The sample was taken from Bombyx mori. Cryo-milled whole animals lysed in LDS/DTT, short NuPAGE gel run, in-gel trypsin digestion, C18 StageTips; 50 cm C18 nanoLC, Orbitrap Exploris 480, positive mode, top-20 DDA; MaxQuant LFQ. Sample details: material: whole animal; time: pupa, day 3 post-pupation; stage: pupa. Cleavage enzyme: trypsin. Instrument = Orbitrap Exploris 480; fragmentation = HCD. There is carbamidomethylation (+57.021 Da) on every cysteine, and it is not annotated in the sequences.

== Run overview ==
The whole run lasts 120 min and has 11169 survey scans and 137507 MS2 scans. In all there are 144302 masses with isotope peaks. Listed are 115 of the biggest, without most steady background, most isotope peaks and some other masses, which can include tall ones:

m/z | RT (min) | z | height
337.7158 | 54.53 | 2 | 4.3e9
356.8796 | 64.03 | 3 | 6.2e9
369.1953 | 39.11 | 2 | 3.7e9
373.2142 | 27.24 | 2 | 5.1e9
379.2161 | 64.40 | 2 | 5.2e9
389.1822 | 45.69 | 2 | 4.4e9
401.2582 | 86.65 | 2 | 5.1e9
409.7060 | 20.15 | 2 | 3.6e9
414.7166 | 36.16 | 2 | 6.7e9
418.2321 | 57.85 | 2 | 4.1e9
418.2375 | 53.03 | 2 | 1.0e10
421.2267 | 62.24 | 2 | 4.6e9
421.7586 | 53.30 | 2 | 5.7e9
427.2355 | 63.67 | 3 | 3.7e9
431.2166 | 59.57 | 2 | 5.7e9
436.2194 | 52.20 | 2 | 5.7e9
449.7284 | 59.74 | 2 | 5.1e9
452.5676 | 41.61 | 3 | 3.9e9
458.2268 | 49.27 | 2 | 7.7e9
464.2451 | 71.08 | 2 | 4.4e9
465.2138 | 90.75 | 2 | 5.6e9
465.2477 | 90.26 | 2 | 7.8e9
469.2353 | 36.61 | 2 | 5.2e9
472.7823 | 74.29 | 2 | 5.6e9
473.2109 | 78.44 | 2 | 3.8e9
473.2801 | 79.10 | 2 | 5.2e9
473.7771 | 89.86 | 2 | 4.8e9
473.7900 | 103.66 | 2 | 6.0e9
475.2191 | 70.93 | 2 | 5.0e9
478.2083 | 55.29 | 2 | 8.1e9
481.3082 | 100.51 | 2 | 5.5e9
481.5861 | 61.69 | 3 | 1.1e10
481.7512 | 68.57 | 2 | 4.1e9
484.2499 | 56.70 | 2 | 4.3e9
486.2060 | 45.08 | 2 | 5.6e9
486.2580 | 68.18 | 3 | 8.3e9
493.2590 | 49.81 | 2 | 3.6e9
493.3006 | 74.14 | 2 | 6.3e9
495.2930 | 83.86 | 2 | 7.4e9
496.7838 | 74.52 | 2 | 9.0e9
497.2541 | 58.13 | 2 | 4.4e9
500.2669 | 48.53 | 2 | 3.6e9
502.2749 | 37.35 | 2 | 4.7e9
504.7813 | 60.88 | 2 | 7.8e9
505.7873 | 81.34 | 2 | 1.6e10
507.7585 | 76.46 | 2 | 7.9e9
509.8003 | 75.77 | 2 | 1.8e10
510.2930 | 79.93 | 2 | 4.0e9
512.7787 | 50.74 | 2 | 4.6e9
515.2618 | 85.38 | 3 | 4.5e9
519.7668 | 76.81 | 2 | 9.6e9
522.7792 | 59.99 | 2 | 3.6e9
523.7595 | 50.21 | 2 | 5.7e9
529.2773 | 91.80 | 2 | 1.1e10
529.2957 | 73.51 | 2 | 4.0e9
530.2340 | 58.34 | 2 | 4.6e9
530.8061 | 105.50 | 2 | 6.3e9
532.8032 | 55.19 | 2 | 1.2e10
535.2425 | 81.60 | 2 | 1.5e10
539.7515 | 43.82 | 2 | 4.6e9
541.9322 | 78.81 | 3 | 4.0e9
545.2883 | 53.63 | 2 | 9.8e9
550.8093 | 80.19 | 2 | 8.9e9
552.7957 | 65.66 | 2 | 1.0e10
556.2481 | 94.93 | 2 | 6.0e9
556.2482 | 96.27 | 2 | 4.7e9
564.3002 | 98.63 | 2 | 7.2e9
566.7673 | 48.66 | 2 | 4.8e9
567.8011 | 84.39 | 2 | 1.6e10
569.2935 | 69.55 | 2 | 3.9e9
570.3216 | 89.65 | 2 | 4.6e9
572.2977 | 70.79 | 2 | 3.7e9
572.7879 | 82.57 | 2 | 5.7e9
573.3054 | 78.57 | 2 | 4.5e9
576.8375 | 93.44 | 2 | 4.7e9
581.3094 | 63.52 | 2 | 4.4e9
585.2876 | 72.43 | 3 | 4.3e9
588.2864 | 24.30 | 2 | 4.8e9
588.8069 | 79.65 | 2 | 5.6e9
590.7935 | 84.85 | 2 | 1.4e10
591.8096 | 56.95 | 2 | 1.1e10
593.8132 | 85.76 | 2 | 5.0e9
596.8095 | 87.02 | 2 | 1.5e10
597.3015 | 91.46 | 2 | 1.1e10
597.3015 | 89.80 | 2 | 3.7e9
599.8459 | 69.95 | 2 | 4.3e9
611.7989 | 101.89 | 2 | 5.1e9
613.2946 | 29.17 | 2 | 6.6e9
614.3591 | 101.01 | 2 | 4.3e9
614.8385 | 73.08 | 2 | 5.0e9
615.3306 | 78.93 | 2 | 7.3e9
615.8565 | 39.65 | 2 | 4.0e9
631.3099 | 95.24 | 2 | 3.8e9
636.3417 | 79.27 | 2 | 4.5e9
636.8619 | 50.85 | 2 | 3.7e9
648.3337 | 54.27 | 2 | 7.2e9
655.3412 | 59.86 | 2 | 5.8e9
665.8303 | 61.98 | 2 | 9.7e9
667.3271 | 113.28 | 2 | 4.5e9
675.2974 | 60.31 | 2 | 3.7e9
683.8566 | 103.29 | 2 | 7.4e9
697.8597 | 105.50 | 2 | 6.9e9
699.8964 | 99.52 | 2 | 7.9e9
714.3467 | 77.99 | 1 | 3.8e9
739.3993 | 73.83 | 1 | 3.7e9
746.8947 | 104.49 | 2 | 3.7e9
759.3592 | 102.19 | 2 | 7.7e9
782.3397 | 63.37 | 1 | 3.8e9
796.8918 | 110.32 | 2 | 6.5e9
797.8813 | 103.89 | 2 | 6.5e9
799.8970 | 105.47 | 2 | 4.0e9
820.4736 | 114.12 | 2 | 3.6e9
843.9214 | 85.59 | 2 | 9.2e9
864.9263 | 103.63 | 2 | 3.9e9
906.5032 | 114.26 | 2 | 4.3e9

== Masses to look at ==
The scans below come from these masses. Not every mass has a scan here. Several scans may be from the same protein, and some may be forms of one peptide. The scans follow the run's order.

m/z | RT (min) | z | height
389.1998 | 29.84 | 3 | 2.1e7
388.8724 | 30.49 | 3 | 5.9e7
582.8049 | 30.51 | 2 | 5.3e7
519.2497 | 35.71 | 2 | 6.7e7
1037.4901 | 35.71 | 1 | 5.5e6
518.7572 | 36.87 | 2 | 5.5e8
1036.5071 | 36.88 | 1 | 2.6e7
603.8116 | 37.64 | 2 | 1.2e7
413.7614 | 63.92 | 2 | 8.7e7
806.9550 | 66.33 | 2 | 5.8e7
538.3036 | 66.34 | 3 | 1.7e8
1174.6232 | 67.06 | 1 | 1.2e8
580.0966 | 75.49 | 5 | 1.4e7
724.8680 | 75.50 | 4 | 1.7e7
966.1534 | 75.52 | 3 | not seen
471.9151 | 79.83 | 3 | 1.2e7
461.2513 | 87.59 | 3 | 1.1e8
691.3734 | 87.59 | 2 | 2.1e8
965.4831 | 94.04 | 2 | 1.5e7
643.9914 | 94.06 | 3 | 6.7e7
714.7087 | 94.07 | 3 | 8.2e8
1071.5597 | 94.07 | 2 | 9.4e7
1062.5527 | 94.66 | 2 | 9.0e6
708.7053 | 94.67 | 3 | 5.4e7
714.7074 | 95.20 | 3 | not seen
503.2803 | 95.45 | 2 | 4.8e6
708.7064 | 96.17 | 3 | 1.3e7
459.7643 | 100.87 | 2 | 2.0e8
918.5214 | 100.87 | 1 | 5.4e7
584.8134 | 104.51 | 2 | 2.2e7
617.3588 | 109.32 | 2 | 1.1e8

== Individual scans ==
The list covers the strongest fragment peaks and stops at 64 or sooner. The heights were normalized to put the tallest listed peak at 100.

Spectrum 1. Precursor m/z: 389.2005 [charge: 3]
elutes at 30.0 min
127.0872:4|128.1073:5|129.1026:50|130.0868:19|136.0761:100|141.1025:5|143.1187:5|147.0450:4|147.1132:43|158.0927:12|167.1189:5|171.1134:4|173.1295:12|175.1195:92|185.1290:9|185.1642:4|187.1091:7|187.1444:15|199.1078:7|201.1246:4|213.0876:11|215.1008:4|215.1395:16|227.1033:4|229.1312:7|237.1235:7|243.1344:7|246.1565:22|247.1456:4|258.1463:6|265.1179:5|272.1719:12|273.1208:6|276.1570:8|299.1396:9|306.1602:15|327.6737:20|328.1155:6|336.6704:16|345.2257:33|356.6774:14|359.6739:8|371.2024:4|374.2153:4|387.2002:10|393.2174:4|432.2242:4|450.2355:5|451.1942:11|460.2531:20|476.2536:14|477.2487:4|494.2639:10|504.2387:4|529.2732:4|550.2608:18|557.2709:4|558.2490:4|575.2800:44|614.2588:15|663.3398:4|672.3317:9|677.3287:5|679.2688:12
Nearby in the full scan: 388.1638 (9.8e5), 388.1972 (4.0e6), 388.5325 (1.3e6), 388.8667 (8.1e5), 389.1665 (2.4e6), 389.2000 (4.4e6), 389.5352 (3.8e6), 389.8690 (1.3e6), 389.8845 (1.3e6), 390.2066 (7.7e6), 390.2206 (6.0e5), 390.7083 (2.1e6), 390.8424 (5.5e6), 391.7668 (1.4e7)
ID: KTYTPN[Deamidated]DVAR
Estimated confidence: 99%
What each peak is: Imm-Y 136.08, internal-VA-28 143.12, y1-17 158.09, internal-VA 171.11, y1 175.12, internal-TP 199.11, internal-PN[Deamidated] 213.09, y2-17 229.13, internal-TY-28 237.12, y2 246.16, internal-TY 265.12, internal-PN[Deamidated]D 328.12, y6^2 336.67, y3 345.23, b3 393.22, y4 460.25, b4-18 476.25, b4 494.26, y5-18 557.27, y5-17 558.25, y5 575.28, y6 672.33

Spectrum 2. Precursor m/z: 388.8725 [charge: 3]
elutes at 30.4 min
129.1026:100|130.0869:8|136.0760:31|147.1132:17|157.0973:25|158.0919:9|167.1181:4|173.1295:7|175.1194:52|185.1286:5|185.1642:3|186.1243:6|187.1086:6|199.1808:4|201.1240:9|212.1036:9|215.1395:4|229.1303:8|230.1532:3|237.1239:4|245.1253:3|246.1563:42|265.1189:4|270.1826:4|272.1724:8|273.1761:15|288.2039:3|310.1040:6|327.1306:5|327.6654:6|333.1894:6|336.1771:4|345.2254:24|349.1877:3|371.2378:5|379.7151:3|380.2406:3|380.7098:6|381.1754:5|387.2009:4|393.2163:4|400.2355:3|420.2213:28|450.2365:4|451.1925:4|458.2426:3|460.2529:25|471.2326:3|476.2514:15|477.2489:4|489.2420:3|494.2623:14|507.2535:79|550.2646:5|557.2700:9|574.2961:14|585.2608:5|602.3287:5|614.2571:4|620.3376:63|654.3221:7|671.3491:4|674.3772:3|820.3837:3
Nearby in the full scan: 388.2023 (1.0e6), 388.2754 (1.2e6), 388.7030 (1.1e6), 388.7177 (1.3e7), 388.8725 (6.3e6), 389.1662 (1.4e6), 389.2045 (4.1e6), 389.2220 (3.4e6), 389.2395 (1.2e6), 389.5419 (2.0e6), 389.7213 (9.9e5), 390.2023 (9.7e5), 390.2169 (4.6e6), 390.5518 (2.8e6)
Relative to scan 1, this peptide measures about 0.98 Da lighter. Shared peaks include that scan's b3, b4, y1, y2, y3 and y4. Moved by the same mass, divided by the ion's charge: scan 1's y5 to 574.30, y6 to 671.35, y6^2 to 336.18.
ID: KTYTPNDVAR
Estimated confidence: 99%
What each peak is: Imm-Y 136.08, y1-17 158.09, y1 175.12, y2-17 229.13, b2 230.15, y2 246.16, internal-PND 327.13, y6-17^2 327.67, y6^2 336.18, y3 345.23, b3 393.22, y4 460.25, b4-18 476.25, b4 494.26, y5-17 557.27, y5 574.30, y6-17 654.32, y6 671.35, b7 820.38

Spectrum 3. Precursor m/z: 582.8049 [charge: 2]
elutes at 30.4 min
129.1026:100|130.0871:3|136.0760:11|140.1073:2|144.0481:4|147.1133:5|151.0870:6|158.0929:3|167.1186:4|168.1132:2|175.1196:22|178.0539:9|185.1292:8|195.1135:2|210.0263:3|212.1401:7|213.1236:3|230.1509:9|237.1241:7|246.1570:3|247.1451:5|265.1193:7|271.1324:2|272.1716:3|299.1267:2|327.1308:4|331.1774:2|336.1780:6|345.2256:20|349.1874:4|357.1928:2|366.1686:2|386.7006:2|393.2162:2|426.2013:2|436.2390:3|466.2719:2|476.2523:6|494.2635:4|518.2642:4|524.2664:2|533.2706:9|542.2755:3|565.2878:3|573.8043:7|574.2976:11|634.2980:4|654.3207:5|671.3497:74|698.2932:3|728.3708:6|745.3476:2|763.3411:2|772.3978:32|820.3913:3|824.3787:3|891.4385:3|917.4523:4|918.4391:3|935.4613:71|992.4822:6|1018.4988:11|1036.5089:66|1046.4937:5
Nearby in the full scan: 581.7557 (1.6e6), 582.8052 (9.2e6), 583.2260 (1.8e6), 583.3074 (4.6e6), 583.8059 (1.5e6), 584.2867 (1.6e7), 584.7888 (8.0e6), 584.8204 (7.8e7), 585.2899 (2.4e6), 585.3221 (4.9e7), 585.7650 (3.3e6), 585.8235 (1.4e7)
Same neutral mass as scan 2, in a different charge state and at about the same time. Recurring here: that scan's b4, b7, y1, y2, y3, y5, y6 and y6^2.
ID: KTYTPNDVAR
Estimated confidence: 99%
What each peak is: Imm-Y 136.08, y1-17 158.09, y1 175.12, b2-18 212.14, b2-17 213.12, b2 230.15, internal-TY-28 237.12, y2 246.16, internal-TY 265.12, internal-PND 327.13, y6^2 336.18, y3 345.23, internal-TYT 366.17, y7^2 386.70, b3 393.22, internal-PNDV 426.20, b4-18 476.25, b4 494.26, prec-18^2 573.80, y5 574.30, y6-17 654.32, y6 671.35, y7 772.40, b7 820.39, y8-18 917.45, y8-17 918.44, y8 935.46, y9-18 1018.50, y9 1036.51

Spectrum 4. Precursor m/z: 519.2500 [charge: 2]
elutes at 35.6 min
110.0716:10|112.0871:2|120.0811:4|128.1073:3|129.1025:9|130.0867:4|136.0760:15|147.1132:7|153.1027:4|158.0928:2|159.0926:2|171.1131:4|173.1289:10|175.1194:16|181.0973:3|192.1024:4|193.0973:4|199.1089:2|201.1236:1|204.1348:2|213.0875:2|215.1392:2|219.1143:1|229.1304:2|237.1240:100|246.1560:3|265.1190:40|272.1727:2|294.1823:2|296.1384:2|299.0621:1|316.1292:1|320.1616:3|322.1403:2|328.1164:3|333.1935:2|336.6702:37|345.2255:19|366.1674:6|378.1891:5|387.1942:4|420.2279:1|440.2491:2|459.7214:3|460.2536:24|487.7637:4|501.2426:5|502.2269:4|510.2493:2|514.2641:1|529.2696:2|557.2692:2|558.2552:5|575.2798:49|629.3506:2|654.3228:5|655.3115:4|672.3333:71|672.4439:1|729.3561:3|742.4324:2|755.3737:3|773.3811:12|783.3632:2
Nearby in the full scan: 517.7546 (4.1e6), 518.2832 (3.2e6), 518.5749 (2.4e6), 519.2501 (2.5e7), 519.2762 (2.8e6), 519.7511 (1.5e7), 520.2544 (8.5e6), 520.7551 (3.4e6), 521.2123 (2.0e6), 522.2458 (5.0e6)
Against scan 1, the neutral mass is about 128.09 Da lighter. Shared peaks include scan 1's y1, y2, y3, y4, y5, y6 and y6^2. Shifted by that mass: scan 1's b3 to 265.12 (b2 here), b4 to 366.17 (b3 here).
ID: TYTPN[Deamidated]DVAR
Estimated confidence: 99%
What each peak is: Imm-R-17 112.09, Imm-Y 136.08, y1-17 158.09, internal-VA 171.11, y1 175.12, internal-TP-18 181.10, internal-TP 199.11, internal-PN[Deamidated] 213.09, y2-17 229.13, a2 237.12, y2 246.16, b2 265.12, internal-PN[Deamidated]D 328.12, y6^2 336.67, y3 345.23, b3 366.17, y7-18^2 378.19, y7^2 387.19, y8-18^2 459.72, y4 460.25, prec-18^2 510.25, y5-18 557.27, y5-17 558.26, y5 575.28, y6-18 654.32, y6-17 655.31, y6 672.33, y7-18 755.37, y7 773.38

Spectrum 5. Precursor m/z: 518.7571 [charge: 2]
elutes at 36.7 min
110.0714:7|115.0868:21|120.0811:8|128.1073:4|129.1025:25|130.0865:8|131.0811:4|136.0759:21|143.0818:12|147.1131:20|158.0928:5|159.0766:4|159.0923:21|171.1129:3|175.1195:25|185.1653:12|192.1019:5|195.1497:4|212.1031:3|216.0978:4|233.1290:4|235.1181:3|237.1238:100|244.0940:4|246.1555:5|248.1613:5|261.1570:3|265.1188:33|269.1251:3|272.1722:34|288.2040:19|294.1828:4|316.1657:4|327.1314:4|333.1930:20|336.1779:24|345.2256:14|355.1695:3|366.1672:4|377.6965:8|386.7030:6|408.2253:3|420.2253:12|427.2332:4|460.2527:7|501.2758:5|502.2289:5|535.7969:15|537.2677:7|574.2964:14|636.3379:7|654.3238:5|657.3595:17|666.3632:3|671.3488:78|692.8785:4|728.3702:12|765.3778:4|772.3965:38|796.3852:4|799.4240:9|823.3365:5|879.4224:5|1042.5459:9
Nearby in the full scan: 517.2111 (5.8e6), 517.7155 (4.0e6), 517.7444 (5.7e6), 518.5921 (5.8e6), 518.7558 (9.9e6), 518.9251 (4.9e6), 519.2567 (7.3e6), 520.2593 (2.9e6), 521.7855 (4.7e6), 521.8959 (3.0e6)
Against scan 4, the neutral mass is about 0.99 Da lighter. Recurring here: scan 4's b2, b3, y1, y2, y3 and y4. Shifted by that mass, divided by the ion's charge: that scan's y5 to 574.30, y6 to 671.35, y6^2 to 336.18, y7 to 772.40, y7^2 to 386.70.
ID: TYTPNDVAR
Estimated confidence: 99%
What each peak is: Imm-Y 136.08, y1-17 158.09, internal-VA 171.11, y1 175.12, internal-PN 212.10, a2 237.12, y2 246.16, b2 265.12, internal-PND 327.13, y6^2 336.18, y3 345.23, b3 366.17, y7-18^2 377.70, y7^2 386.70, y4 460.25, y5 574.30, y6-17 654.32, y6 671.35, y7 772.40
Likely also present: ASNEVENFK/2 at m/z 519.25, with y1 147.11, b2 159.08, y2 294.18, y3 408.23, y4 537.27, y5 636.34, y6 765.38, y7 879.42

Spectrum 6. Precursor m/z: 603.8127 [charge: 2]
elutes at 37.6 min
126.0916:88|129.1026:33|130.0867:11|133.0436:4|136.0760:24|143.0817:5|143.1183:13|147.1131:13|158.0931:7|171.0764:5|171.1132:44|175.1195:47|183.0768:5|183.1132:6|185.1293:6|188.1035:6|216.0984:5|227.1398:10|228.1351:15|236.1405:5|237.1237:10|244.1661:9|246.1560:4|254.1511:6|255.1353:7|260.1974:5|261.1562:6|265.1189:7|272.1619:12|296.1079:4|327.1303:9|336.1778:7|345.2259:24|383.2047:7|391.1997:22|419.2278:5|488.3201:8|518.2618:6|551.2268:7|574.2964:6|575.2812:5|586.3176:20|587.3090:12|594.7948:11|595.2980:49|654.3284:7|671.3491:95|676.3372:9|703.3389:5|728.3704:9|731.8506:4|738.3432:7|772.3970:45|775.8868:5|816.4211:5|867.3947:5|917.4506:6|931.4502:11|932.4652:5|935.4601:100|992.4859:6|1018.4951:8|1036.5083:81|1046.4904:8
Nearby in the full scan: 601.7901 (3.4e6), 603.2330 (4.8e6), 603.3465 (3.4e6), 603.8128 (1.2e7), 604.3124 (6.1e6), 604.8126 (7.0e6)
Against scan 2, this peptide measures about 42.02 Da heavier. Recurring here: scan 2's y1, y2, y3, y5, y6 and y6^2. Shifted by that mass: scan 2's b2 to 272.16.
ID: [Acetyl]-KTYTPNDVAR
Estimated confidence: 90%
What each peak is: Imm-Y 136.08, a1 143.12, y1-17 158.09, b1 171.11, y1 175.12, internal-TY-28 237.12, a2 244.17, y2 246.16, b2-18 254.15, b2-17 255.14, internal-TY 265.12, b2 272.16, internal-PND 327.13, y6^2 336.18, y3 345.23, b4-18 518.26, y5 574.30, prec-17^2 595.30, y6-17 654.33, y6 671.35, y7 772.40, y8-18 917.45, y8 935.46, y9-18 1018.50, y9 1036.51

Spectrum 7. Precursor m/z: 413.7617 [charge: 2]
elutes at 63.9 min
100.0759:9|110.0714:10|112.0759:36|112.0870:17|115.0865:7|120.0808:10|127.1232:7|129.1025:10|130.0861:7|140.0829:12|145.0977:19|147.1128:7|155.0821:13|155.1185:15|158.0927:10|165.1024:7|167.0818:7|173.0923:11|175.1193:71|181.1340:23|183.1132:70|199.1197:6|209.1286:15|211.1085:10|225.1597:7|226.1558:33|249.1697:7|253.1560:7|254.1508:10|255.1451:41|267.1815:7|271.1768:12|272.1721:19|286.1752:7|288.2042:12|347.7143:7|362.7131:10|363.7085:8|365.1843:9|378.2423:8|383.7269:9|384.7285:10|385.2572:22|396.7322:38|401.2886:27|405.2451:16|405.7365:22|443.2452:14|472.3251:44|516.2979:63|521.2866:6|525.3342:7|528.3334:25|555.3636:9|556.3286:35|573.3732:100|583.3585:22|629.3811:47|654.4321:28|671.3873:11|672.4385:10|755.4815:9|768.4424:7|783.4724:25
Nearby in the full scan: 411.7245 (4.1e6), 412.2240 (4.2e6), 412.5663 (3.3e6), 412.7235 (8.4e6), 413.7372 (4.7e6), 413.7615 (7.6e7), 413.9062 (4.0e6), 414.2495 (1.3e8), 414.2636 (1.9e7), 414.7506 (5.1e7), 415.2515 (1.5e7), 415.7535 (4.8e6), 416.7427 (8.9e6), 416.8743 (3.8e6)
ID: AT[Dehydrated]VTALLR
Estimated confidence: 65%
Other candidates: ATVT[Dehydrated]ALLR [10%]
The doubt is over which residue is modified.
What each peak is, taking the likeliest candidate: Imm-R-17 112.09, b2 155.08, y1-17 158.09, y1 175.12, a3 226.16, b3 254.15, y2-17 271.18, internal-TAL 286.18, y2 288.20, y7^2 378.24, y3 401.29, prec-17^2 405.25, y4 472.33, y5-18 555.36, y5 573.37, y6-18 654.43, y6 672.44, y7 755.48

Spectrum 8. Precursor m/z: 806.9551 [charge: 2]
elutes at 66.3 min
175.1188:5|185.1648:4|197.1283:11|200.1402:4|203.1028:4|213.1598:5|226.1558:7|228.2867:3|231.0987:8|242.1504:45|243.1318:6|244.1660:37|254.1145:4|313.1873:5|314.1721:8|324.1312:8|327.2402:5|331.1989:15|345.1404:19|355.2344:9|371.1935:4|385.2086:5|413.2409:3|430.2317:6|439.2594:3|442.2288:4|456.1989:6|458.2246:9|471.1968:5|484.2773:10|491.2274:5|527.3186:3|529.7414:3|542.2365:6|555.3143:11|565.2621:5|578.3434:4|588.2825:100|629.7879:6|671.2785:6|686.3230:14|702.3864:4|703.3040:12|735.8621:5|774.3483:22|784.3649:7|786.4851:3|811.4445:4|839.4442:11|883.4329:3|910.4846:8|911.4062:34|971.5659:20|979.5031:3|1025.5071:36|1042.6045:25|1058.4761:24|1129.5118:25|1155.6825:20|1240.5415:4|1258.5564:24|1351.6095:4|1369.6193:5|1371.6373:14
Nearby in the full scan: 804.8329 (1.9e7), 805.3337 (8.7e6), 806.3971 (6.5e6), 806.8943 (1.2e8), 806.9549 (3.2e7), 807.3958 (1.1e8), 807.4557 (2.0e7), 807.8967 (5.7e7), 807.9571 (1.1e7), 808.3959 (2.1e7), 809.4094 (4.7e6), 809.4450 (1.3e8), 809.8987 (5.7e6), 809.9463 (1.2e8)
ID: TENILAGQQELIKR
Estimated confidence: 99%
What each peak is: y1 175.12, a2 203.10, b2 231.10, b3 345.14, a4 430.23, b4 458.22, y10^2 578.34, y6 786.49, y8 971.57, y9 1042.60, y10 1155.68
Likely also present: AAVLEAFHADPCSPK/2 at m/z 806.89, with b3 242.15, y2 244.17, y3 331.20, b4 355.23, b5 484.28, y4 491.23, b6 555.31, y5 588.28, b7 702.39, y6 703.30, y7 774.35, b8 839.44, b9 910.48, y8 911.41, b10 1025.51, y9 1058.48, y10 1129.51, y11 1258.56, b13 1369.62, y12 1371.64

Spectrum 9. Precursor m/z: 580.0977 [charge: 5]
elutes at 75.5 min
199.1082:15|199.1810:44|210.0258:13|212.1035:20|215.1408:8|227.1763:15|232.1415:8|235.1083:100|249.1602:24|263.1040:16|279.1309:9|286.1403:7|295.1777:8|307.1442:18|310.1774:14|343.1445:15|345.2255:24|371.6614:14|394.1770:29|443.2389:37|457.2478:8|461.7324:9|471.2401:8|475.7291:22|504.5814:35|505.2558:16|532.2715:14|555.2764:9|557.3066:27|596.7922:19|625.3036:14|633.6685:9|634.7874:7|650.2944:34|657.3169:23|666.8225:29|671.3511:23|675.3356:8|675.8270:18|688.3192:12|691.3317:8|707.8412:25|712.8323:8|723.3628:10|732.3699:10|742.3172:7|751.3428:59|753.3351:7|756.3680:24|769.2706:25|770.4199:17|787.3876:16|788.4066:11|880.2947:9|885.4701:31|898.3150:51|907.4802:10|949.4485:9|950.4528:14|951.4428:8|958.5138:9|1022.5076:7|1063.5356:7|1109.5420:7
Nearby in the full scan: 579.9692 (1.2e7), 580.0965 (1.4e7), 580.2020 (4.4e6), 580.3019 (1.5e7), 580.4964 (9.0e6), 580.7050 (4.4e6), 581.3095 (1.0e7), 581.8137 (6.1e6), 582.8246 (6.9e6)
ID: ALNDHHVYLEGTLLKPNMVTAGQSCK
Estimated confidence: 99%
What each peak is: y2 307.14, internal-PNM 343.14, y3 394.18, internal-KPNM 471.24, b8^2 475.73, b9^2 532.27, b10^2 596.79, b11^2 625.30, y6 650.29, b12-18^2 666.82, b12^2 675.83, b6 688.32, b13-18^2 723.36, b13^2 732.37, y7 751.34, b7 787.39, b8 950.45, b17^2 958.51, b9 1063.54
Likely also present: ILPTGFSDHVNPDGIR/3 at m/z 579.97, with b2 227.18, y3 345.23, y5 557.31, y6 671.35, y7 770.42, y8 907.48, y9 1022.51, y10 1109.54

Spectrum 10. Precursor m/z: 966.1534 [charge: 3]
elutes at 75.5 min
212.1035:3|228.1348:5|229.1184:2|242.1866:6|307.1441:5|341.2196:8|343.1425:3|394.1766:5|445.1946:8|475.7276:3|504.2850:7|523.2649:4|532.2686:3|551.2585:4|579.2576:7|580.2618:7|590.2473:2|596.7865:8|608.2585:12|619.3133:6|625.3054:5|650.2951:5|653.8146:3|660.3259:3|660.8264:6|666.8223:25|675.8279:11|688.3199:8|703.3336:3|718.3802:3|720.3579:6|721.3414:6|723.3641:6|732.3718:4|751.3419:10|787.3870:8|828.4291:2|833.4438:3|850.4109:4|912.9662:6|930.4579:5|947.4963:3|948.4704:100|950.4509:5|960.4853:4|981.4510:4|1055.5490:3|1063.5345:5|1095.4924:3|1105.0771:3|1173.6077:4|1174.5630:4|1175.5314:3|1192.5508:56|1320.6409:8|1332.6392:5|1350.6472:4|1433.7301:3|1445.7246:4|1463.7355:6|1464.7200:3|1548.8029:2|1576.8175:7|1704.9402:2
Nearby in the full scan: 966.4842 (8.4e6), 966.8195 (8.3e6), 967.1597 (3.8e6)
Same neutral mass as scan 9, at another charge and at about the same time. Shared peaks include that scan's b10^2, b11^2, b12^2, b13^2, y2, y3, y6 and y7.
ID: ALNDHHVYLEGTLLKPNMVTAGQSCK
Estimated confidence: 99%
What each peak is: internal-PN 212.10, internal-LN 228.13, internal-LK 242.19, y2 307.14, internal-PNM 343.14, y3 394.18, b8^2 475.73, b9-18^2 523.26, b9^2 532.27, b5 551.26, y5 579.26, b10^2 596.79, b11^2 625.31, y6 650.30, a6 660.33, y12^2 660.83, b12-18^2 666.82, b12^2 675.83, b6 688.32, b13-18^2 723.36, b13^2 732.37, y7 751.34, b7 787.39, y8 850.41, b8 950.45, prec-17^3 960.49, y9 981.45, y19^2 1055.55, b9 1063.53, y10 1095.49, y20^2 1105.08, y21^2 1173.61, b10-18 1174.56, y12 1320.64, b12-18 1332.64, b12 1350.65, y13 1433.73, b13-18 1445.72, b13 1463.74, b14 1576.82

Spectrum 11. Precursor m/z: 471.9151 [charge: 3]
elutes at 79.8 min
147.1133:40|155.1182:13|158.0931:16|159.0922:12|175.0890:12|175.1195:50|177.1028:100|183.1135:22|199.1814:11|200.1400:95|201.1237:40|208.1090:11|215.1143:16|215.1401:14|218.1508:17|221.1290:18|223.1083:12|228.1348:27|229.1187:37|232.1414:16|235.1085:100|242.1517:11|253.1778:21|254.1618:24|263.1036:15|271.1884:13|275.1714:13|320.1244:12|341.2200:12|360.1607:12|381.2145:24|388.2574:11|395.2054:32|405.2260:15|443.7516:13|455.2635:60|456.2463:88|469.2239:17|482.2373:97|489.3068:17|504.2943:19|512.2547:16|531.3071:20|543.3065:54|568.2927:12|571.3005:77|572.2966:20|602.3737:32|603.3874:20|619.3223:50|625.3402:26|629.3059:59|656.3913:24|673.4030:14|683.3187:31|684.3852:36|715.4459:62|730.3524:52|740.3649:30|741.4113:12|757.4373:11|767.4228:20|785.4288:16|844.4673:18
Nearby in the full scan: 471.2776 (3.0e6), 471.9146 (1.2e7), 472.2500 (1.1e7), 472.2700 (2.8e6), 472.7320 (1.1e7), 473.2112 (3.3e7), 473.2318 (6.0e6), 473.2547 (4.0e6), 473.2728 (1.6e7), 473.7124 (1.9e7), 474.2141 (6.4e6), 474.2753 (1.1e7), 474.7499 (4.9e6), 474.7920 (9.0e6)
ID: RPW[Dioxidation]VLTFSYGR
Estimated confidence: 85%
What each peak is: y1-17 158.09, Imm-W 159.09, y1 175.12, y2-17 215.11, y2 232.14, b2 254.16, y3 395.21, y4 482.24, a4 543.31, b4 571.30, y5 629.31, a5 656.39, b5 684.39, y6 730.35, a6 757.44, b6-18 767.42, b6 785.43

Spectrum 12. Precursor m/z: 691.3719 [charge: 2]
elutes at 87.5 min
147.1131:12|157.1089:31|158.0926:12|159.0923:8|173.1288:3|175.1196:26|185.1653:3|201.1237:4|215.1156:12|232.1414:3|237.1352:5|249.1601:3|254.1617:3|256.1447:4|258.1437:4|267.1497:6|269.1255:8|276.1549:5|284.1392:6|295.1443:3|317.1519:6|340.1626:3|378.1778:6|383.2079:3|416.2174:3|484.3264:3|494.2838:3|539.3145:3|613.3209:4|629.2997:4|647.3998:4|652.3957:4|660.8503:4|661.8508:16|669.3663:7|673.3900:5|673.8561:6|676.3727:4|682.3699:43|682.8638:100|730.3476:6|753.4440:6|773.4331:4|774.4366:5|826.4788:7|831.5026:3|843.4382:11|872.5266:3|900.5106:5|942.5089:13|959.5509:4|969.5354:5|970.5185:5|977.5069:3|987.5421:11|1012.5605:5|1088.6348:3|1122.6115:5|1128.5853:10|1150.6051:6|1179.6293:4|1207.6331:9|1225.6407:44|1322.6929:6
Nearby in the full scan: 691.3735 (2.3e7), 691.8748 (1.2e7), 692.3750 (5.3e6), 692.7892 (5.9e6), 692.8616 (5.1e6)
Compared with scan 11, this peptide measures about 31.99 Da lighter. Shared peaks include scan 11's b2, y1, y2, y5 and y6. Moved by the same mass: scan 11's b4 to 539.31, b5 to 652.40, b6 to 753.44.
ID: RPWVLTFSYGR
Estimated confidence: 99%
What each peak is: y1-18 157.11, y1-17 158.09, Imm-W 159.09, y1 175.12, y2-17 215.12, y2 232.14, b2-17 237.14, b2 254.16, internal-PW-28 256.14, internal-PW 284.14, y3-17 378.18, internal-PWV 383.21, b4 539.31, y10^2 613.32, y5 629.30, b5 652.40, prec-18^2 682.37, prec-17^2 682.86, y6 730.35, b6 753.44, y7 843.44, b7 900.51, y8 942.51, a8 959.55, b8-18 969.54, b8-17 970.52, b8 987.54, a9 1122.61, y9 1128.59, b9 1150.61, a10 1179.63, b10 1207.63, y10 1225.64

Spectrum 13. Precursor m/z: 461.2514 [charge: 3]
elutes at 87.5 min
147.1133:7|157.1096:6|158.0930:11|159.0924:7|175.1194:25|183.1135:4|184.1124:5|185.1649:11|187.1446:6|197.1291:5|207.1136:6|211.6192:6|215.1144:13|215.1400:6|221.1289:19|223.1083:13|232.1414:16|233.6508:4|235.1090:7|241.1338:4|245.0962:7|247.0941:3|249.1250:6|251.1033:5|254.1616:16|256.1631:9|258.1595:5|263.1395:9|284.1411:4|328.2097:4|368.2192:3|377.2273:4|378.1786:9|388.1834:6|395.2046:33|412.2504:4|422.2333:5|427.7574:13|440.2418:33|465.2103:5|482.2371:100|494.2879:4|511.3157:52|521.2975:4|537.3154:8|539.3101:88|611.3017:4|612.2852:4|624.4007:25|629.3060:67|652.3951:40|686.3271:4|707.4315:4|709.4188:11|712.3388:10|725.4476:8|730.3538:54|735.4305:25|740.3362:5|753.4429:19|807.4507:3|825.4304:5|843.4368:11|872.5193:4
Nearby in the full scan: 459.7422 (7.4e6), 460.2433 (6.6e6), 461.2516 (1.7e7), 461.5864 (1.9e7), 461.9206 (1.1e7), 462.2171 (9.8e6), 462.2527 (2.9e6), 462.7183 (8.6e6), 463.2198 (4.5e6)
The same neutral mass as scan 12, in a different charge state and at about the same time. Recurring here: that scan's b4, b5, b6, y1, y2, y5, y6 and y7.
ID: RPWVLTFSYGR
Estimated confidence: 99%
What each peak is: y1-18 157.11, y1-17 158.09, Imm-W 159.09, y1 175.12, internal-LT-28 187.14, internal-LT-18 197.13, internal-FS-28 207.11, b3-18^2 211.62, y2-17 215.11, internal-LT 215.14, internal-TF-28 221.13, internal-SY-28 223.11, y2 232.14, internal-FS 235.11, internal-TF 249.13, internal-SY 251.10, b2 254.16, internal-PW 284.14, b6-18^2 368.22, b6^2 377.23, y3-17 378.18, y3 395.20, a3 412.25, b3-18 422.23, b3 440.24, y4-17 465.21, y4 482.24, a4 511.32, b4-18 521.30, b4 539.31, y5-18 611.30, y5-17 612.29, a5 624.40, y5 629.31, b5 652.40, y6-18 712.34, a6 725.45, y6 730.35, b6-18 735.43, b6 753.44, y7-18 825.43, y7 843.44

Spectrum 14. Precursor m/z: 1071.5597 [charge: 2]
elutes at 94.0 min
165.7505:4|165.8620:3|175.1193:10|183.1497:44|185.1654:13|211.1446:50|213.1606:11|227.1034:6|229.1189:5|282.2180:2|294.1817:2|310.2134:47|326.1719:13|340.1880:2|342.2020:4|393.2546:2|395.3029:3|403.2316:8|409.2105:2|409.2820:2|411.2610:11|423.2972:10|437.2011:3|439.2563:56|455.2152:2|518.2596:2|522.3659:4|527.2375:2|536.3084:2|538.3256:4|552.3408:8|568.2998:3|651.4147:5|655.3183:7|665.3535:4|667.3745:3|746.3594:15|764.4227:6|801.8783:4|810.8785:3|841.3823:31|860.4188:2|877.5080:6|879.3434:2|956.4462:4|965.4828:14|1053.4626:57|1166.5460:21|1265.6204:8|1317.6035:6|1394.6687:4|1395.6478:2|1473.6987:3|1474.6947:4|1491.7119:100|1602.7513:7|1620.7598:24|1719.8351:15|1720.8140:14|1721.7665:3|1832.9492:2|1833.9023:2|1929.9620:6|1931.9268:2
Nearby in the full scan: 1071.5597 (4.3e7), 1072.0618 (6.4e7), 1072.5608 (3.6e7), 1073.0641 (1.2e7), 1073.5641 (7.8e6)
ID: IVPIVEPEVLPDGEHDLDR
Estimated confidence: 99%
What each peak is: y1 175.12, internal-PI-28 183.15, a2 185.17, internal-PI 211.14, b2 213.16, internal-EP 227.10, internal-VE 229.12, a3 282.22, b3 310.21, internal-VEP 326.17, internal-IVE 342.20, a4 395.30, y3 403.23, internal-VPIV 409.28, b4 423.30, internal-PIVE 439.26, internal-VEPE 455.22, y4 518.26, b5 522.37, y9^2 527.24, internal-PIVEP 536.31, b6 651.41, y5 655.32, internal-PIVEPE 665.35, y13^2 746.36, y14-18^2 801.88, y14^2 810.88, y7 841.38, y15^2 860.42, b8 877.51, y17^2 965.48, y9 1053.46, y10 1166.55, y11 1265.62, y12 1394.67, y13-18 1473.70, y13-17 1474.69, y13 1491.71, y14-18 1602.75, y14 1620.76, y15 1719.84, y17 1929.96

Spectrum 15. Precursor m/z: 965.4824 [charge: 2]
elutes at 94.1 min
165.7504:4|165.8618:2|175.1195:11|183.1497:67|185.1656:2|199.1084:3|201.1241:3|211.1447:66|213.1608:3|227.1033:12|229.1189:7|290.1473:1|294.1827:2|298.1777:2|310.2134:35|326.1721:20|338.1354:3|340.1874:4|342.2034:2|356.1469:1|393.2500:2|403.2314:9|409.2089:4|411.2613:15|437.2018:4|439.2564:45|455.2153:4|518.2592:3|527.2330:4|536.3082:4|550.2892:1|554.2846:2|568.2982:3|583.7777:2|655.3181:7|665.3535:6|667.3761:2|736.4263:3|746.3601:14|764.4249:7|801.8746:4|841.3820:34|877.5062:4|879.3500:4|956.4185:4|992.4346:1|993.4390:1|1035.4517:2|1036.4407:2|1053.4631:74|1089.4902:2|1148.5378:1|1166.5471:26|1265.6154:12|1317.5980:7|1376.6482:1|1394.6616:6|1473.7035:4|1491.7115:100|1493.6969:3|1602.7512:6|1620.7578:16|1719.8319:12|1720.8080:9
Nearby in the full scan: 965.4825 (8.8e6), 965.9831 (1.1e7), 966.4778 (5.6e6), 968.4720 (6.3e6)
Compared with scan 14, the neutral mass is about 212.15 Da lighter. The two peak together, so the shorter may have broken off the longer in the ion source. Shared peaks include that scan's y9^2, y10, y11, y12, y13, y13^2, y14 and y15. Moved by the same mass: scan 14's b4 to 211.14 (b2 here), b5 to 310.21 (b3 here), b6 to 439.26 (b4 here), b8 to 665.35 (b6 here).
ID: PIVEPEVLPDGEHDLDR
Estimated confidence: 99%
What each peak is: y1 175.12, a2 183.15, internal-IV-28 185.17, internal-EP-28 199.11, internal-VE-28 201.12, b2 211.14, internal-IV 213.16, internal-EP 227.10, internal-VE 229.12, y2 290.15, b3 310.21, internal-VEP 326.17, internal-EPE-18 338.14, internal-IVE 342.20, internal-EPE 356.15, y3 403.23, a4 411.26, b4 439.26, internal-VEPE 455.22, y4 518.26, y9^2 527.23, b5 536.31, y10^2 583.78, y5 655.32, b6 665.35, a7 736.43, y13^2 746.36, b7 764.42, y14-18^2 801.87, y7 841.38, b8 877.51, y8 956.42, y9-18 1035.45, y9-17 1036.44, y9 1053.46, y10-18 1148.54, y10 1166.55, y11 1265.62, y12-18 1376.65, y12 1394.66, y13-18 1473.70, y13 1491.71, y14-18 1602.75, y14 1620.76, y15 1719.83

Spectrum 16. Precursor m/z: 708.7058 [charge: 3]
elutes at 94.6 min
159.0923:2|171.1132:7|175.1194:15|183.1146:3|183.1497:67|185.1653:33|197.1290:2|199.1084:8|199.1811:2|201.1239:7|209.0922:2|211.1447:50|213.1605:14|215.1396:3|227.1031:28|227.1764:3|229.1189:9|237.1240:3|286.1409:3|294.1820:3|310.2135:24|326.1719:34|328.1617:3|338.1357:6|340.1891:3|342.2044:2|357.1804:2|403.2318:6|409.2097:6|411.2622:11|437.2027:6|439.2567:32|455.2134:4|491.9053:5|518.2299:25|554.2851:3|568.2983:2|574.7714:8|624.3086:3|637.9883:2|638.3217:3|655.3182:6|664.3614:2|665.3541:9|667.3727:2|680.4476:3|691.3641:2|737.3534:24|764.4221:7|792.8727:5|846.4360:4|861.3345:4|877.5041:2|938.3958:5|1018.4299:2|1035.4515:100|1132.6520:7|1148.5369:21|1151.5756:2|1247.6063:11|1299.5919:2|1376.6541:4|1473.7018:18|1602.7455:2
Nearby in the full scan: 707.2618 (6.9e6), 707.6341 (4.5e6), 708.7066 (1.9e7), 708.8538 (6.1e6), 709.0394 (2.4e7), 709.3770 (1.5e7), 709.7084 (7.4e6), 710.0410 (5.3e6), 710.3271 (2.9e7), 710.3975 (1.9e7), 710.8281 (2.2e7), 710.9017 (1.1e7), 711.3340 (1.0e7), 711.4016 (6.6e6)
Compared with scan 14, the neutral mass is about 18.01 Da lighter. Shared peaks include scan 14's b2, b3, b8, y1, y3 and y5. Moved by the same mass, divided by the ion's charge: scan 14's y9 to 1035.45, y9^2 to 518.23, y10 to 1148.54, y11 to 1247.61, y12 to 1376.65.
ID: IVPIVEPEVLPD[Dehydrated]GEHDLDR
Estimated confidence: 60%
Other candidates: IVPIVEPEVLPDGE[Dehydrated]HDLDR [25%]
The doubt is over which residue is modified.
What each peak is, taking the likeliest candidate: y1 175.12, internal-PI-28 183.15, a2 185.17, internal-VP 197.13, internal-EP-28 199.11, internal-VE-28 201.12, internal-EP-18 209.09, internal-PI 211.14, b2 213.16, internal-EP 227.10, internal-VE 229.12, b3 310.21, internal-VEP 326.17, y5^2 328.16, internal-IVE 342.20, y3 403.23, internal-PIVE 439.26, internal-VEPE 455.21, y9^2 518.23, y10^2 574.77, y11^2 624.31, y17^3 637.99, y17^3+i 638.32, y5 655.32, internal-PIVEPE 665.35, y13^2 737.35, y14-18^2 792.87, b8 877.50, y8 938.40, y9-17 1018.43, y9 1035.45, y10 1148.54, y11 1247.61, y12 1376.65, y13 1473.70, y14 1602.75

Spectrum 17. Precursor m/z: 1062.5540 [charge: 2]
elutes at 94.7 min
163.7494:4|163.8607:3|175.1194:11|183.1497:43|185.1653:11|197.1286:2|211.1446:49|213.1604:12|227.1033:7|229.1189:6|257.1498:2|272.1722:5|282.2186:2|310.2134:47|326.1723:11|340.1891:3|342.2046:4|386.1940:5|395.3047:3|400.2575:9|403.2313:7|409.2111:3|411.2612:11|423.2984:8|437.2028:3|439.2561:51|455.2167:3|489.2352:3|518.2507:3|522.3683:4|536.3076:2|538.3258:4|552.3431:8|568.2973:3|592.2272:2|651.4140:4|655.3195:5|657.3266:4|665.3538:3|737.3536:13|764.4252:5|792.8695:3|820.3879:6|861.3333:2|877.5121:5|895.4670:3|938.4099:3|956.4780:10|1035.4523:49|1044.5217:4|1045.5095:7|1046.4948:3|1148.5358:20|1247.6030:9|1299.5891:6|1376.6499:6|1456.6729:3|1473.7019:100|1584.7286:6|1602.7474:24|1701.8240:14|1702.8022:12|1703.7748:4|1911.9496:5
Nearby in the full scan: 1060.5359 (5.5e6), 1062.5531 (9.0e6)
Compared with scan 14, the neutral mass is about 18.01 Da lighter. Recurring here: that scan's b3, b4, b5, b6, b8, y1, y3 and y5. Shifted by that mass: scan 14's y9 to 1035.45, y10 to 1148.54, y11 to 1247.60, y12 to 1376.65, y13 to 1473.70.
ID: IVPIVEPEVLPD[Dehydrated]GEHDLDR
Estimated confidence: 60%
Other candidates: IVPIVEPEVLPDGE[Dehydrated]HDLDR [25%]
The doubt is over which residue is modified.
What each peak is, taking the likeliest candidate: y1 175.12, internal-PI-28 183.15, a2 185.17, internal-VP 197.13, internal-PI 211.14, b2 213.16, internal-EP 227.10, internal-VE 229.12, a3 282.22, b3 310.21, internal-VEP 326.17, internal-IVE 342.20, a4 395.30, y3 403.23, b4 423.30, internal-PIVE 439.26, internal-VEPE 455.22, b5 522.37, internal-PIVEP 536.31, b6 651.41, y5 655.32, internal-PIVEPE 665.35, y13^2 737.35, y14-18^2 792.87, b8 877.51, y17^2 956.48, y9 1035.45, y10 1148.54, y11 1247.60, y12 1376.65, y13-17 1456.67, y13 1473.70, y14-18 1584.73, y14 1602.75, y15 1701.82, y17 1911.95

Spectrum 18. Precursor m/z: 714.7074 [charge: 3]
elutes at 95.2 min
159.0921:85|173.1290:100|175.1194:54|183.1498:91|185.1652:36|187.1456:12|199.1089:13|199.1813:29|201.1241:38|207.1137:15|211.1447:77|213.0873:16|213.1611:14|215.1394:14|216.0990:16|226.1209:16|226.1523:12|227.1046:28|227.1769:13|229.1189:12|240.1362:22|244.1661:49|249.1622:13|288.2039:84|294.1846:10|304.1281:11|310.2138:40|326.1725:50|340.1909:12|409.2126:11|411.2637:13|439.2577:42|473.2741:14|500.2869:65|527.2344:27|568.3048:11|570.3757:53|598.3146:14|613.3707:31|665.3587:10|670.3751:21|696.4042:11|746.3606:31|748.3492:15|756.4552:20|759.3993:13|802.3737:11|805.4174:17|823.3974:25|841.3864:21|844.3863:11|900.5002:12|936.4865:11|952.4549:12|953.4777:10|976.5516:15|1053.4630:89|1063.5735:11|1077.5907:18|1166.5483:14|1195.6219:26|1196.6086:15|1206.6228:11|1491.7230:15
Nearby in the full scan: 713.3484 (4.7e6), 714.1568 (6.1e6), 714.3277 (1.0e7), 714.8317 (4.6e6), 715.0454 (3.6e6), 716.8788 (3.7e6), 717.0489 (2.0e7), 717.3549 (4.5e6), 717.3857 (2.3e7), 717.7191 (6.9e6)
The same neutral mass as scan 14, at another charge. Recurring here: scan 14's b3, y1, y7, y9, y9^2, y10, y13 and y13^2.
ID: IVPIVEPEVLPDGEHDLDR
Estimated confidence: 90%
What each peak is: y1 175.12, a2 185.17, b2 213.16, b3 310.21, internal-VEP 326.17, internal-PIVE 439.26, y9^2 527.23, y13^2 746.36, y14-17^2 802.37, y7 841.39, y9 1053.46, y10 1166.55, y13 1491.72

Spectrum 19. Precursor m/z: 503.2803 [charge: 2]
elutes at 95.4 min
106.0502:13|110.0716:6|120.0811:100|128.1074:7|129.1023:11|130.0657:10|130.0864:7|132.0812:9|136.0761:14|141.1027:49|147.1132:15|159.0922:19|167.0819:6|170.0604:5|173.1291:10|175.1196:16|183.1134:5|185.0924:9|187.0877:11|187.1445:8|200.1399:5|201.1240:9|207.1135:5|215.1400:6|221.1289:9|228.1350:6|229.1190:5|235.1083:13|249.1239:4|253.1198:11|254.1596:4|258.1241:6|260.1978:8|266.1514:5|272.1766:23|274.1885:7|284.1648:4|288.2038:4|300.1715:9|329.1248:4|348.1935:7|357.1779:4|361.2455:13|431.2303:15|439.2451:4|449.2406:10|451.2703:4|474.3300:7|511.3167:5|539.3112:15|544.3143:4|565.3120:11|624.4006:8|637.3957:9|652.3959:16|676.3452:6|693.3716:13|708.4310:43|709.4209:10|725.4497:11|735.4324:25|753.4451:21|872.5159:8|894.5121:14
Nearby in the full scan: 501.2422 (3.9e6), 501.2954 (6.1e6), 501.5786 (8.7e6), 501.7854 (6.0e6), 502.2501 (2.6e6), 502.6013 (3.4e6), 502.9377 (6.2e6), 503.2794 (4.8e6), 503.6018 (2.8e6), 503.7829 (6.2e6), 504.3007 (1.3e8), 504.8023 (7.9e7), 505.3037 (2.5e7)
Against scan 12, the neutral mass is about 376.18 Da lighter. Shared peaks include scan 12's b2, b4, b5 and b6. Moved by the same mass: scan 12's y5 to 253.12 (y2 here).
ID: RPWVLTFS
Estimated confidence: 98%
What each peak is: y1 106.05, Imm-F 120.08, Imm-W 159.09, y2-18 235.11, y2 253.12, b2 254.16, y4-18 449.24, a4 511.32, b4 539.31, a5 624.40, b5 652.40, a6 725.45, b6-18 735.43, b6 753.45

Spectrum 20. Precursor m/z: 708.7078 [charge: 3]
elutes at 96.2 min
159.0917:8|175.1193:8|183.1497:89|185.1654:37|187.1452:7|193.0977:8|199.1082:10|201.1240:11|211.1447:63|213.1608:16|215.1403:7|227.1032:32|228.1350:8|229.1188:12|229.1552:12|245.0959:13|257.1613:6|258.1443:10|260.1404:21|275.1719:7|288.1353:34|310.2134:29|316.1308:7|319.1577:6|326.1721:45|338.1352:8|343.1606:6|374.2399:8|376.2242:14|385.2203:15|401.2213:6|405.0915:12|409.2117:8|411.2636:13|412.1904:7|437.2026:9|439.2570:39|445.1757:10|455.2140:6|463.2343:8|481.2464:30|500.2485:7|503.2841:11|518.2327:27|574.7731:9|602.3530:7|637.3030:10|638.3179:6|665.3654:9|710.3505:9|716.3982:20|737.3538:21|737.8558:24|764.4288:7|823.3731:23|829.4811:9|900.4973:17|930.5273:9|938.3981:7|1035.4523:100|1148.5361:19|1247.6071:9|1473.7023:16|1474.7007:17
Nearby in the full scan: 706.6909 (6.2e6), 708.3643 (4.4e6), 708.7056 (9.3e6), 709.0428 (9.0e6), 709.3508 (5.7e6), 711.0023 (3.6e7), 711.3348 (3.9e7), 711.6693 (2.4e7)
Compared with scan 18, this peptide measures about 18.00 Da lighter. Recurring here: scan 18's b2, b3 and y1. Shifted by that mass, divided by the ion's charge: that scan's y7 to 823.37, y9 to 1035.45, y9^2 to 518.23, y10 to 1148.54, y13 to 1473.70.
ID: IVPIVEPEVLPDGEHDLD[Dehydrated]R
Estimated confidence: 85%
What each peak is: y1 175.12, a2 185.17, b2 213.16, b3 310.21, y5^2 319.16, internal-VEP 326.17, y3 385.22, y7^2 412.19, internal-PIVE 439.26, internal-VEPE 455.21, y4 500.25, y9^2 518.23, y10^2 574.77, y5 637.30, y13^2 737.35, y13^2+i 737.86, y7 823.37, y8 938.40, y9 1035.45, y10 1148.54, y11 1247.61, y13 1473.70, y13+i 1474.70

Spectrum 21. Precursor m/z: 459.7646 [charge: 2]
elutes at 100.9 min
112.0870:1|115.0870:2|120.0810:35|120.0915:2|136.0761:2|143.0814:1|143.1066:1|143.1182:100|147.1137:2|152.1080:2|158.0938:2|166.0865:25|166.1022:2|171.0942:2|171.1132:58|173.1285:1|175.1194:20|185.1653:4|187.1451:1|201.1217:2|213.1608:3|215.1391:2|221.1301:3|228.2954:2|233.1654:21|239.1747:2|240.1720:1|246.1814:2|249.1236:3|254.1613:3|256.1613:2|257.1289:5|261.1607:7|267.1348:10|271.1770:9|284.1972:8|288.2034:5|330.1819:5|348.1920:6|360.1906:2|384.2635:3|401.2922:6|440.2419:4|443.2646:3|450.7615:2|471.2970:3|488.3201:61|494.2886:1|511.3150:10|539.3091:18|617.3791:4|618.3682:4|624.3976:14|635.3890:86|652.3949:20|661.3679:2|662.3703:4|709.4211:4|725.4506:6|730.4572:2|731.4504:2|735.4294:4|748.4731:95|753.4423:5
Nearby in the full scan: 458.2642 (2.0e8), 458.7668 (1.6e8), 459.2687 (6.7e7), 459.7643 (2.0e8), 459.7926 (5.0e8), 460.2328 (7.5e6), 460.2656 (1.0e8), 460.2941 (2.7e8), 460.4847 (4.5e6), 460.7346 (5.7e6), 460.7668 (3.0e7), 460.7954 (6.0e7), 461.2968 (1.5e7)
Relative to scan 19, the neutral mass is about 87.03 Da lighter. Shared peaks include that scan's b2, b4, b5 and b6. Moved by the same mass: that scan's y2 to 166.09 (y1 here).
ID: RPWVLTF
Estimated confidence: 95%
What each peak is: Imm-R-17 112.09, Imm-F 120.08, y1 166.09, y2-18 249.12, b2 254.16, y2 267.13, b3 440.24, prec-18^2 450.76, a4 511.32, b4 539.31, a5 624.40, b5 652.39, a6 725.45, b6-18 735.43, b6 753.44

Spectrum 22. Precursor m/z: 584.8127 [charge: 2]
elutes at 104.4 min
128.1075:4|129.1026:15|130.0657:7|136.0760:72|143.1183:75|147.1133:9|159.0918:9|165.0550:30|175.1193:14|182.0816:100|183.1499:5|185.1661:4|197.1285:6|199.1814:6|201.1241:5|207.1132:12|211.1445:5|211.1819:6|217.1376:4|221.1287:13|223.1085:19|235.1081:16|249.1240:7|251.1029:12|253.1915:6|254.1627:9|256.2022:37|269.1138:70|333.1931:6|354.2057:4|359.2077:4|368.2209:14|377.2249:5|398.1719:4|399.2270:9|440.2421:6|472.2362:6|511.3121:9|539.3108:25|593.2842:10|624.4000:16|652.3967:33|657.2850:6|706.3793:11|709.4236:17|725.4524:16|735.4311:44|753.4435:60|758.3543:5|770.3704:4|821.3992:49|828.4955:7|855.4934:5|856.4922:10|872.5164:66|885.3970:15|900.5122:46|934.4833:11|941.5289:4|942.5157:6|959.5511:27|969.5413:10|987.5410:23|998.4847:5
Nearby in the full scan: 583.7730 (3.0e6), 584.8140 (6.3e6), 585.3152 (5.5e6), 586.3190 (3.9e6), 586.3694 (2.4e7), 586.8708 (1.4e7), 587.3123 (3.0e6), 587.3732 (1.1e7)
Compared with scan 19, the neutral mass is about 163.06 Da heavier. Recurring here: that scan's b2, b4, b5 and b6. Moved by the same mass: scan 19's y1 to 269.11 (y2 here).
ID: RPWVLTFSY
Estimated confidence: 99%
What each peak is: Imm-Y 136.08, Imm-W 159.09, y1 182.08, internal-FS-28 207.11, internal-TF-28 221.13, internal-FS 235.11, internal-TF 249.12, y2-18 251.10, b2 254.16, y2 269.11, b6-18^2 368.22, b6^2 377.22, y3-18 398.17, b3 440.24, a4 511.31, b4 539.31, a5 624.40, b5 652.40, a6 725.45, b6-18 735.43, b6 753.44, a7 872.52, b7 900.51, a8 959.55, b8-18 969.54, b8 987.54

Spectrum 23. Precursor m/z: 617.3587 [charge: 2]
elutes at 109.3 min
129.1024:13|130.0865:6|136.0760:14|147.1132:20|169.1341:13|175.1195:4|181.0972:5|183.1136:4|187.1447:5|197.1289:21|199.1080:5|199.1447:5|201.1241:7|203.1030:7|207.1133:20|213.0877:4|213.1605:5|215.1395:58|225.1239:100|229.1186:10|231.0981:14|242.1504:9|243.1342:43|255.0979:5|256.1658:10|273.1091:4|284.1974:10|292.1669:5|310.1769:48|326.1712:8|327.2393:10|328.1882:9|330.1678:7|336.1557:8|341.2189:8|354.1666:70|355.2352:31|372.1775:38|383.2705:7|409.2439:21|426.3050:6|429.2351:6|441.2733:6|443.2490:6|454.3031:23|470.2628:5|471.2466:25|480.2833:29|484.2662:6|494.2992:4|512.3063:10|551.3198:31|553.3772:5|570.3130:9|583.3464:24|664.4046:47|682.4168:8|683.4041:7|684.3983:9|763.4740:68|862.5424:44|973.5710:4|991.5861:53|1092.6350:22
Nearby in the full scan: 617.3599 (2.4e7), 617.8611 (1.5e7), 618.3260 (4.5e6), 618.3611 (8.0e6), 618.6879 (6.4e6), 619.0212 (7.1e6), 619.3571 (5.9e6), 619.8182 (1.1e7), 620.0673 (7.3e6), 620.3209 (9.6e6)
ID: [Acetyl]-VTEVVLAAVYK
Estimated confidence: 85%
What each peak is: y1-18 129.10, y1-17 130.09, Imm-Y 136.08, y1 147.11, internal-VV 199.14, internal-EV-28 201.12, internal-TE-28 203.10, internal-TE-18 213.09, internal-VL 213.16, a2 215.14, b2-18 225.12, internal-EV 229.12, internal-TE 231.10, internal-AAV 242.15, b2 243.13, internal-LAA 256.17, internal-VLA 284.20, y2-18 292.17, y2 310.18, internal-EVV 328.19, internal-TEV 330.17, b3-18 354.17, internal-VLAA 355.24, b3 372.18, y3 409.24, internal-TEVV 429.24, internal-EVVL 441.27, a4 443.25, b4 471.25, y4 480.28, y5 551.32, b5 570.31, y6 664.40, b6 683.40, y7 763.47, y8 862.54, y9-18 973.57, y9 991.59, y10 1092.64

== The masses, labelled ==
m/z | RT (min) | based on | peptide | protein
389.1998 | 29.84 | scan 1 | KTYTPN[Deamidated]DVAR | Fructose-bisphosphate aldolase (A0A8R2DMD5)
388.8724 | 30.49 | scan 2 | KTYTPNDVAR | Fructose-bisphosphate aldolase (A0A8R2DMD5)
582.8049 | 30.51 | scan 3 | KTYTPNDVAR | Fructose-bisphosphate aldolase (A0A8R2DMD5)
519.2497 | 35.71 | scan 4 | TYTPN[Deamidated]DVAR | Fructose-bisphosphate aldolase (A0A8R2DMD5)
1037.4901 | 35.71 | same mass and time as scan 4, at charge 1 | TYTPN[Deamidated]DVAR | Fructose-bisphosphate aldolase (A0A8R2DMD5)
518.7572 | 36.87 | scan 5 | TYTPNDVAR | Fructose-bisphosphate aldolase (A0A8R2DMD5)
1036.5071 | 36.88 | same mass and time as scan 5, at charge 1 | TYTPNDVAR | Fructose-bisphosphate aldolase (A0A8R2DMD5)
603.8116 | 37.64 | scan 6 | [Acetyl]-KTYTPNDVAR | Fructose-bisphosphate aldolase (A0A8R2DMD5)
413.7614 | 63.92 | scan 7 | AT[Dehydrated]VTALLR (uncertain) | Fructose-bisphosphate aldolase (A0A8R2DMD5), if the peptide is right
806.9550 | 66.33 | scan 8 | TENILAGQQELIKR | Fructose-bisphosphate aldolase (A0A8R2DMD5)
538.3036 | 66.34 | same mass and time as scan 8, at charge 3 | TENILAGQQELIKR | Fructose-bisphosphate aldolase (A0A8R2DMD5)
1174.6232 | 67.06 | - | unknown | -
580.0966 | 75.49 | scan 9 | ALNDHHVYLEGTLLKPNMVTAGQSCK | Fructose-bisphosphate aldolase (A0A8R2DMD5)
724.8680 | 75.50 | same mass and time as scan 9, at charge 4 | ALNDHHVYLEGTLLKPNMVTAGQSCK | Fructose-bisphosphate aldolase (A0A8R2DMD5)
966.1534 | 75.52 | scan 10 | ALNDHHVYLEGTLLKPNMVTAGQSCK | Fructose-bisphosphate aldolase (A0A8R2DMD5)
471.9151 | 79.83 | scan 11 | RPW[Dioxidation]VLTFSYGR | Fructose-bisphosphate aldolase (A0A8R2DMD5)
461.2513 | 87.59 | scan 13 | RPWVLTFSYGR | Fructose-bisphosphate aldolase (A0A8R2DMD5)
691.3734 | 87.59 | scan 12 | RPWVLTFSYGR | Fructose-bisphosphate aldolase (A0A8R2DMD5)
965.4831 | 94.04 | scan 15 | PIVEPEVLPDGEHDLDR | Fructose-bisphosphate aldolase (A0A8R2DMD5)
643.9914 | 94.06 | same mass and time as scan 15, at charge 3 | PIVEPEVLPDGEHDLDR | Fructose-bisphosphate aldolase (A0A8R2DMD5)
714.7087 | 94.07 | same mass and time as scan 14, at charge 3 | IVPIVEPEVLPDGEHDLDR | Fructose-bisphosphate aldolase (A0A8R2DMD5)
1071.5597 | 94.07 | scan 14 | IVPIVEPEVLPDGEHDLDR | Fructose-bisphosphate aldolase (A0A8R2DMD5)
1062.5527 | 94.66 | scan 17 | IVPIVEPEVLPD[Dehydrated]GEHDLDR (site uncertain) | Fructose-bisphosphate aldolase (A0A8R2DMD5)
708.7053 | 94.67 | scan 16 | IVPIVEPEVLPD[Dehydrated]GEHDLDR (site uncertain) | Fructose-bisphosphate aldolase (A0A8R2DMD5)
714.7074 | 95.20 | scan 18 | IVPIVEPEVLPDGEHDLDR | Fructose-bisphosphate aldolase (A0A8R2DMD5)
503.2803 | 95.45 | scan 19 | RPWVLTFS | Fructose-bisphosphate aldolase (A0A8R2DMD5)
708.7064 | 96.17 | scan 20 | IVPIVEPEVLPDGEHDLD[Dehydrated]R | Fructose-bisphosphate aldolase (A0A8R2DMD5)
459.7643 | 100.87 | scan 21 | RPWVLTF | Fructose-bisphosphate aldolase (A0A8R2DMD5)
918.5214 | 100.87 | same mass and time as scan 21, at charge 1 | RPWVLTF | Fructose-bisphosphate aldolase (A0A8R2DMD5)
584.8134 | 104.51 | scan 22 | RPWVLTFSY | Fructose-bisphosphate aldolase (A0A8R2DMD5)
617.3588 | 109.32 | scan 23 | [Acetyl]-VTEVVLAAVYK | Fructose-bisphosphate aldolase (A0A8R2DMD5)

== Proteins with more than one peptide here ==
- Scans 1, 2, 3, 4, 5, 6, 8, 9, 10, 11, 12, 13, 14, 15, 16, 17, 18, 19, 20, 21, 22 and 23: 11 peptides of Fructose-bisphosphate aldolase (778467, A0A8R2DMD5). These scans cover residues 211-229, 233-279, 322-332 and 346-359 of its 417 residues. Scan 7 may belong here too.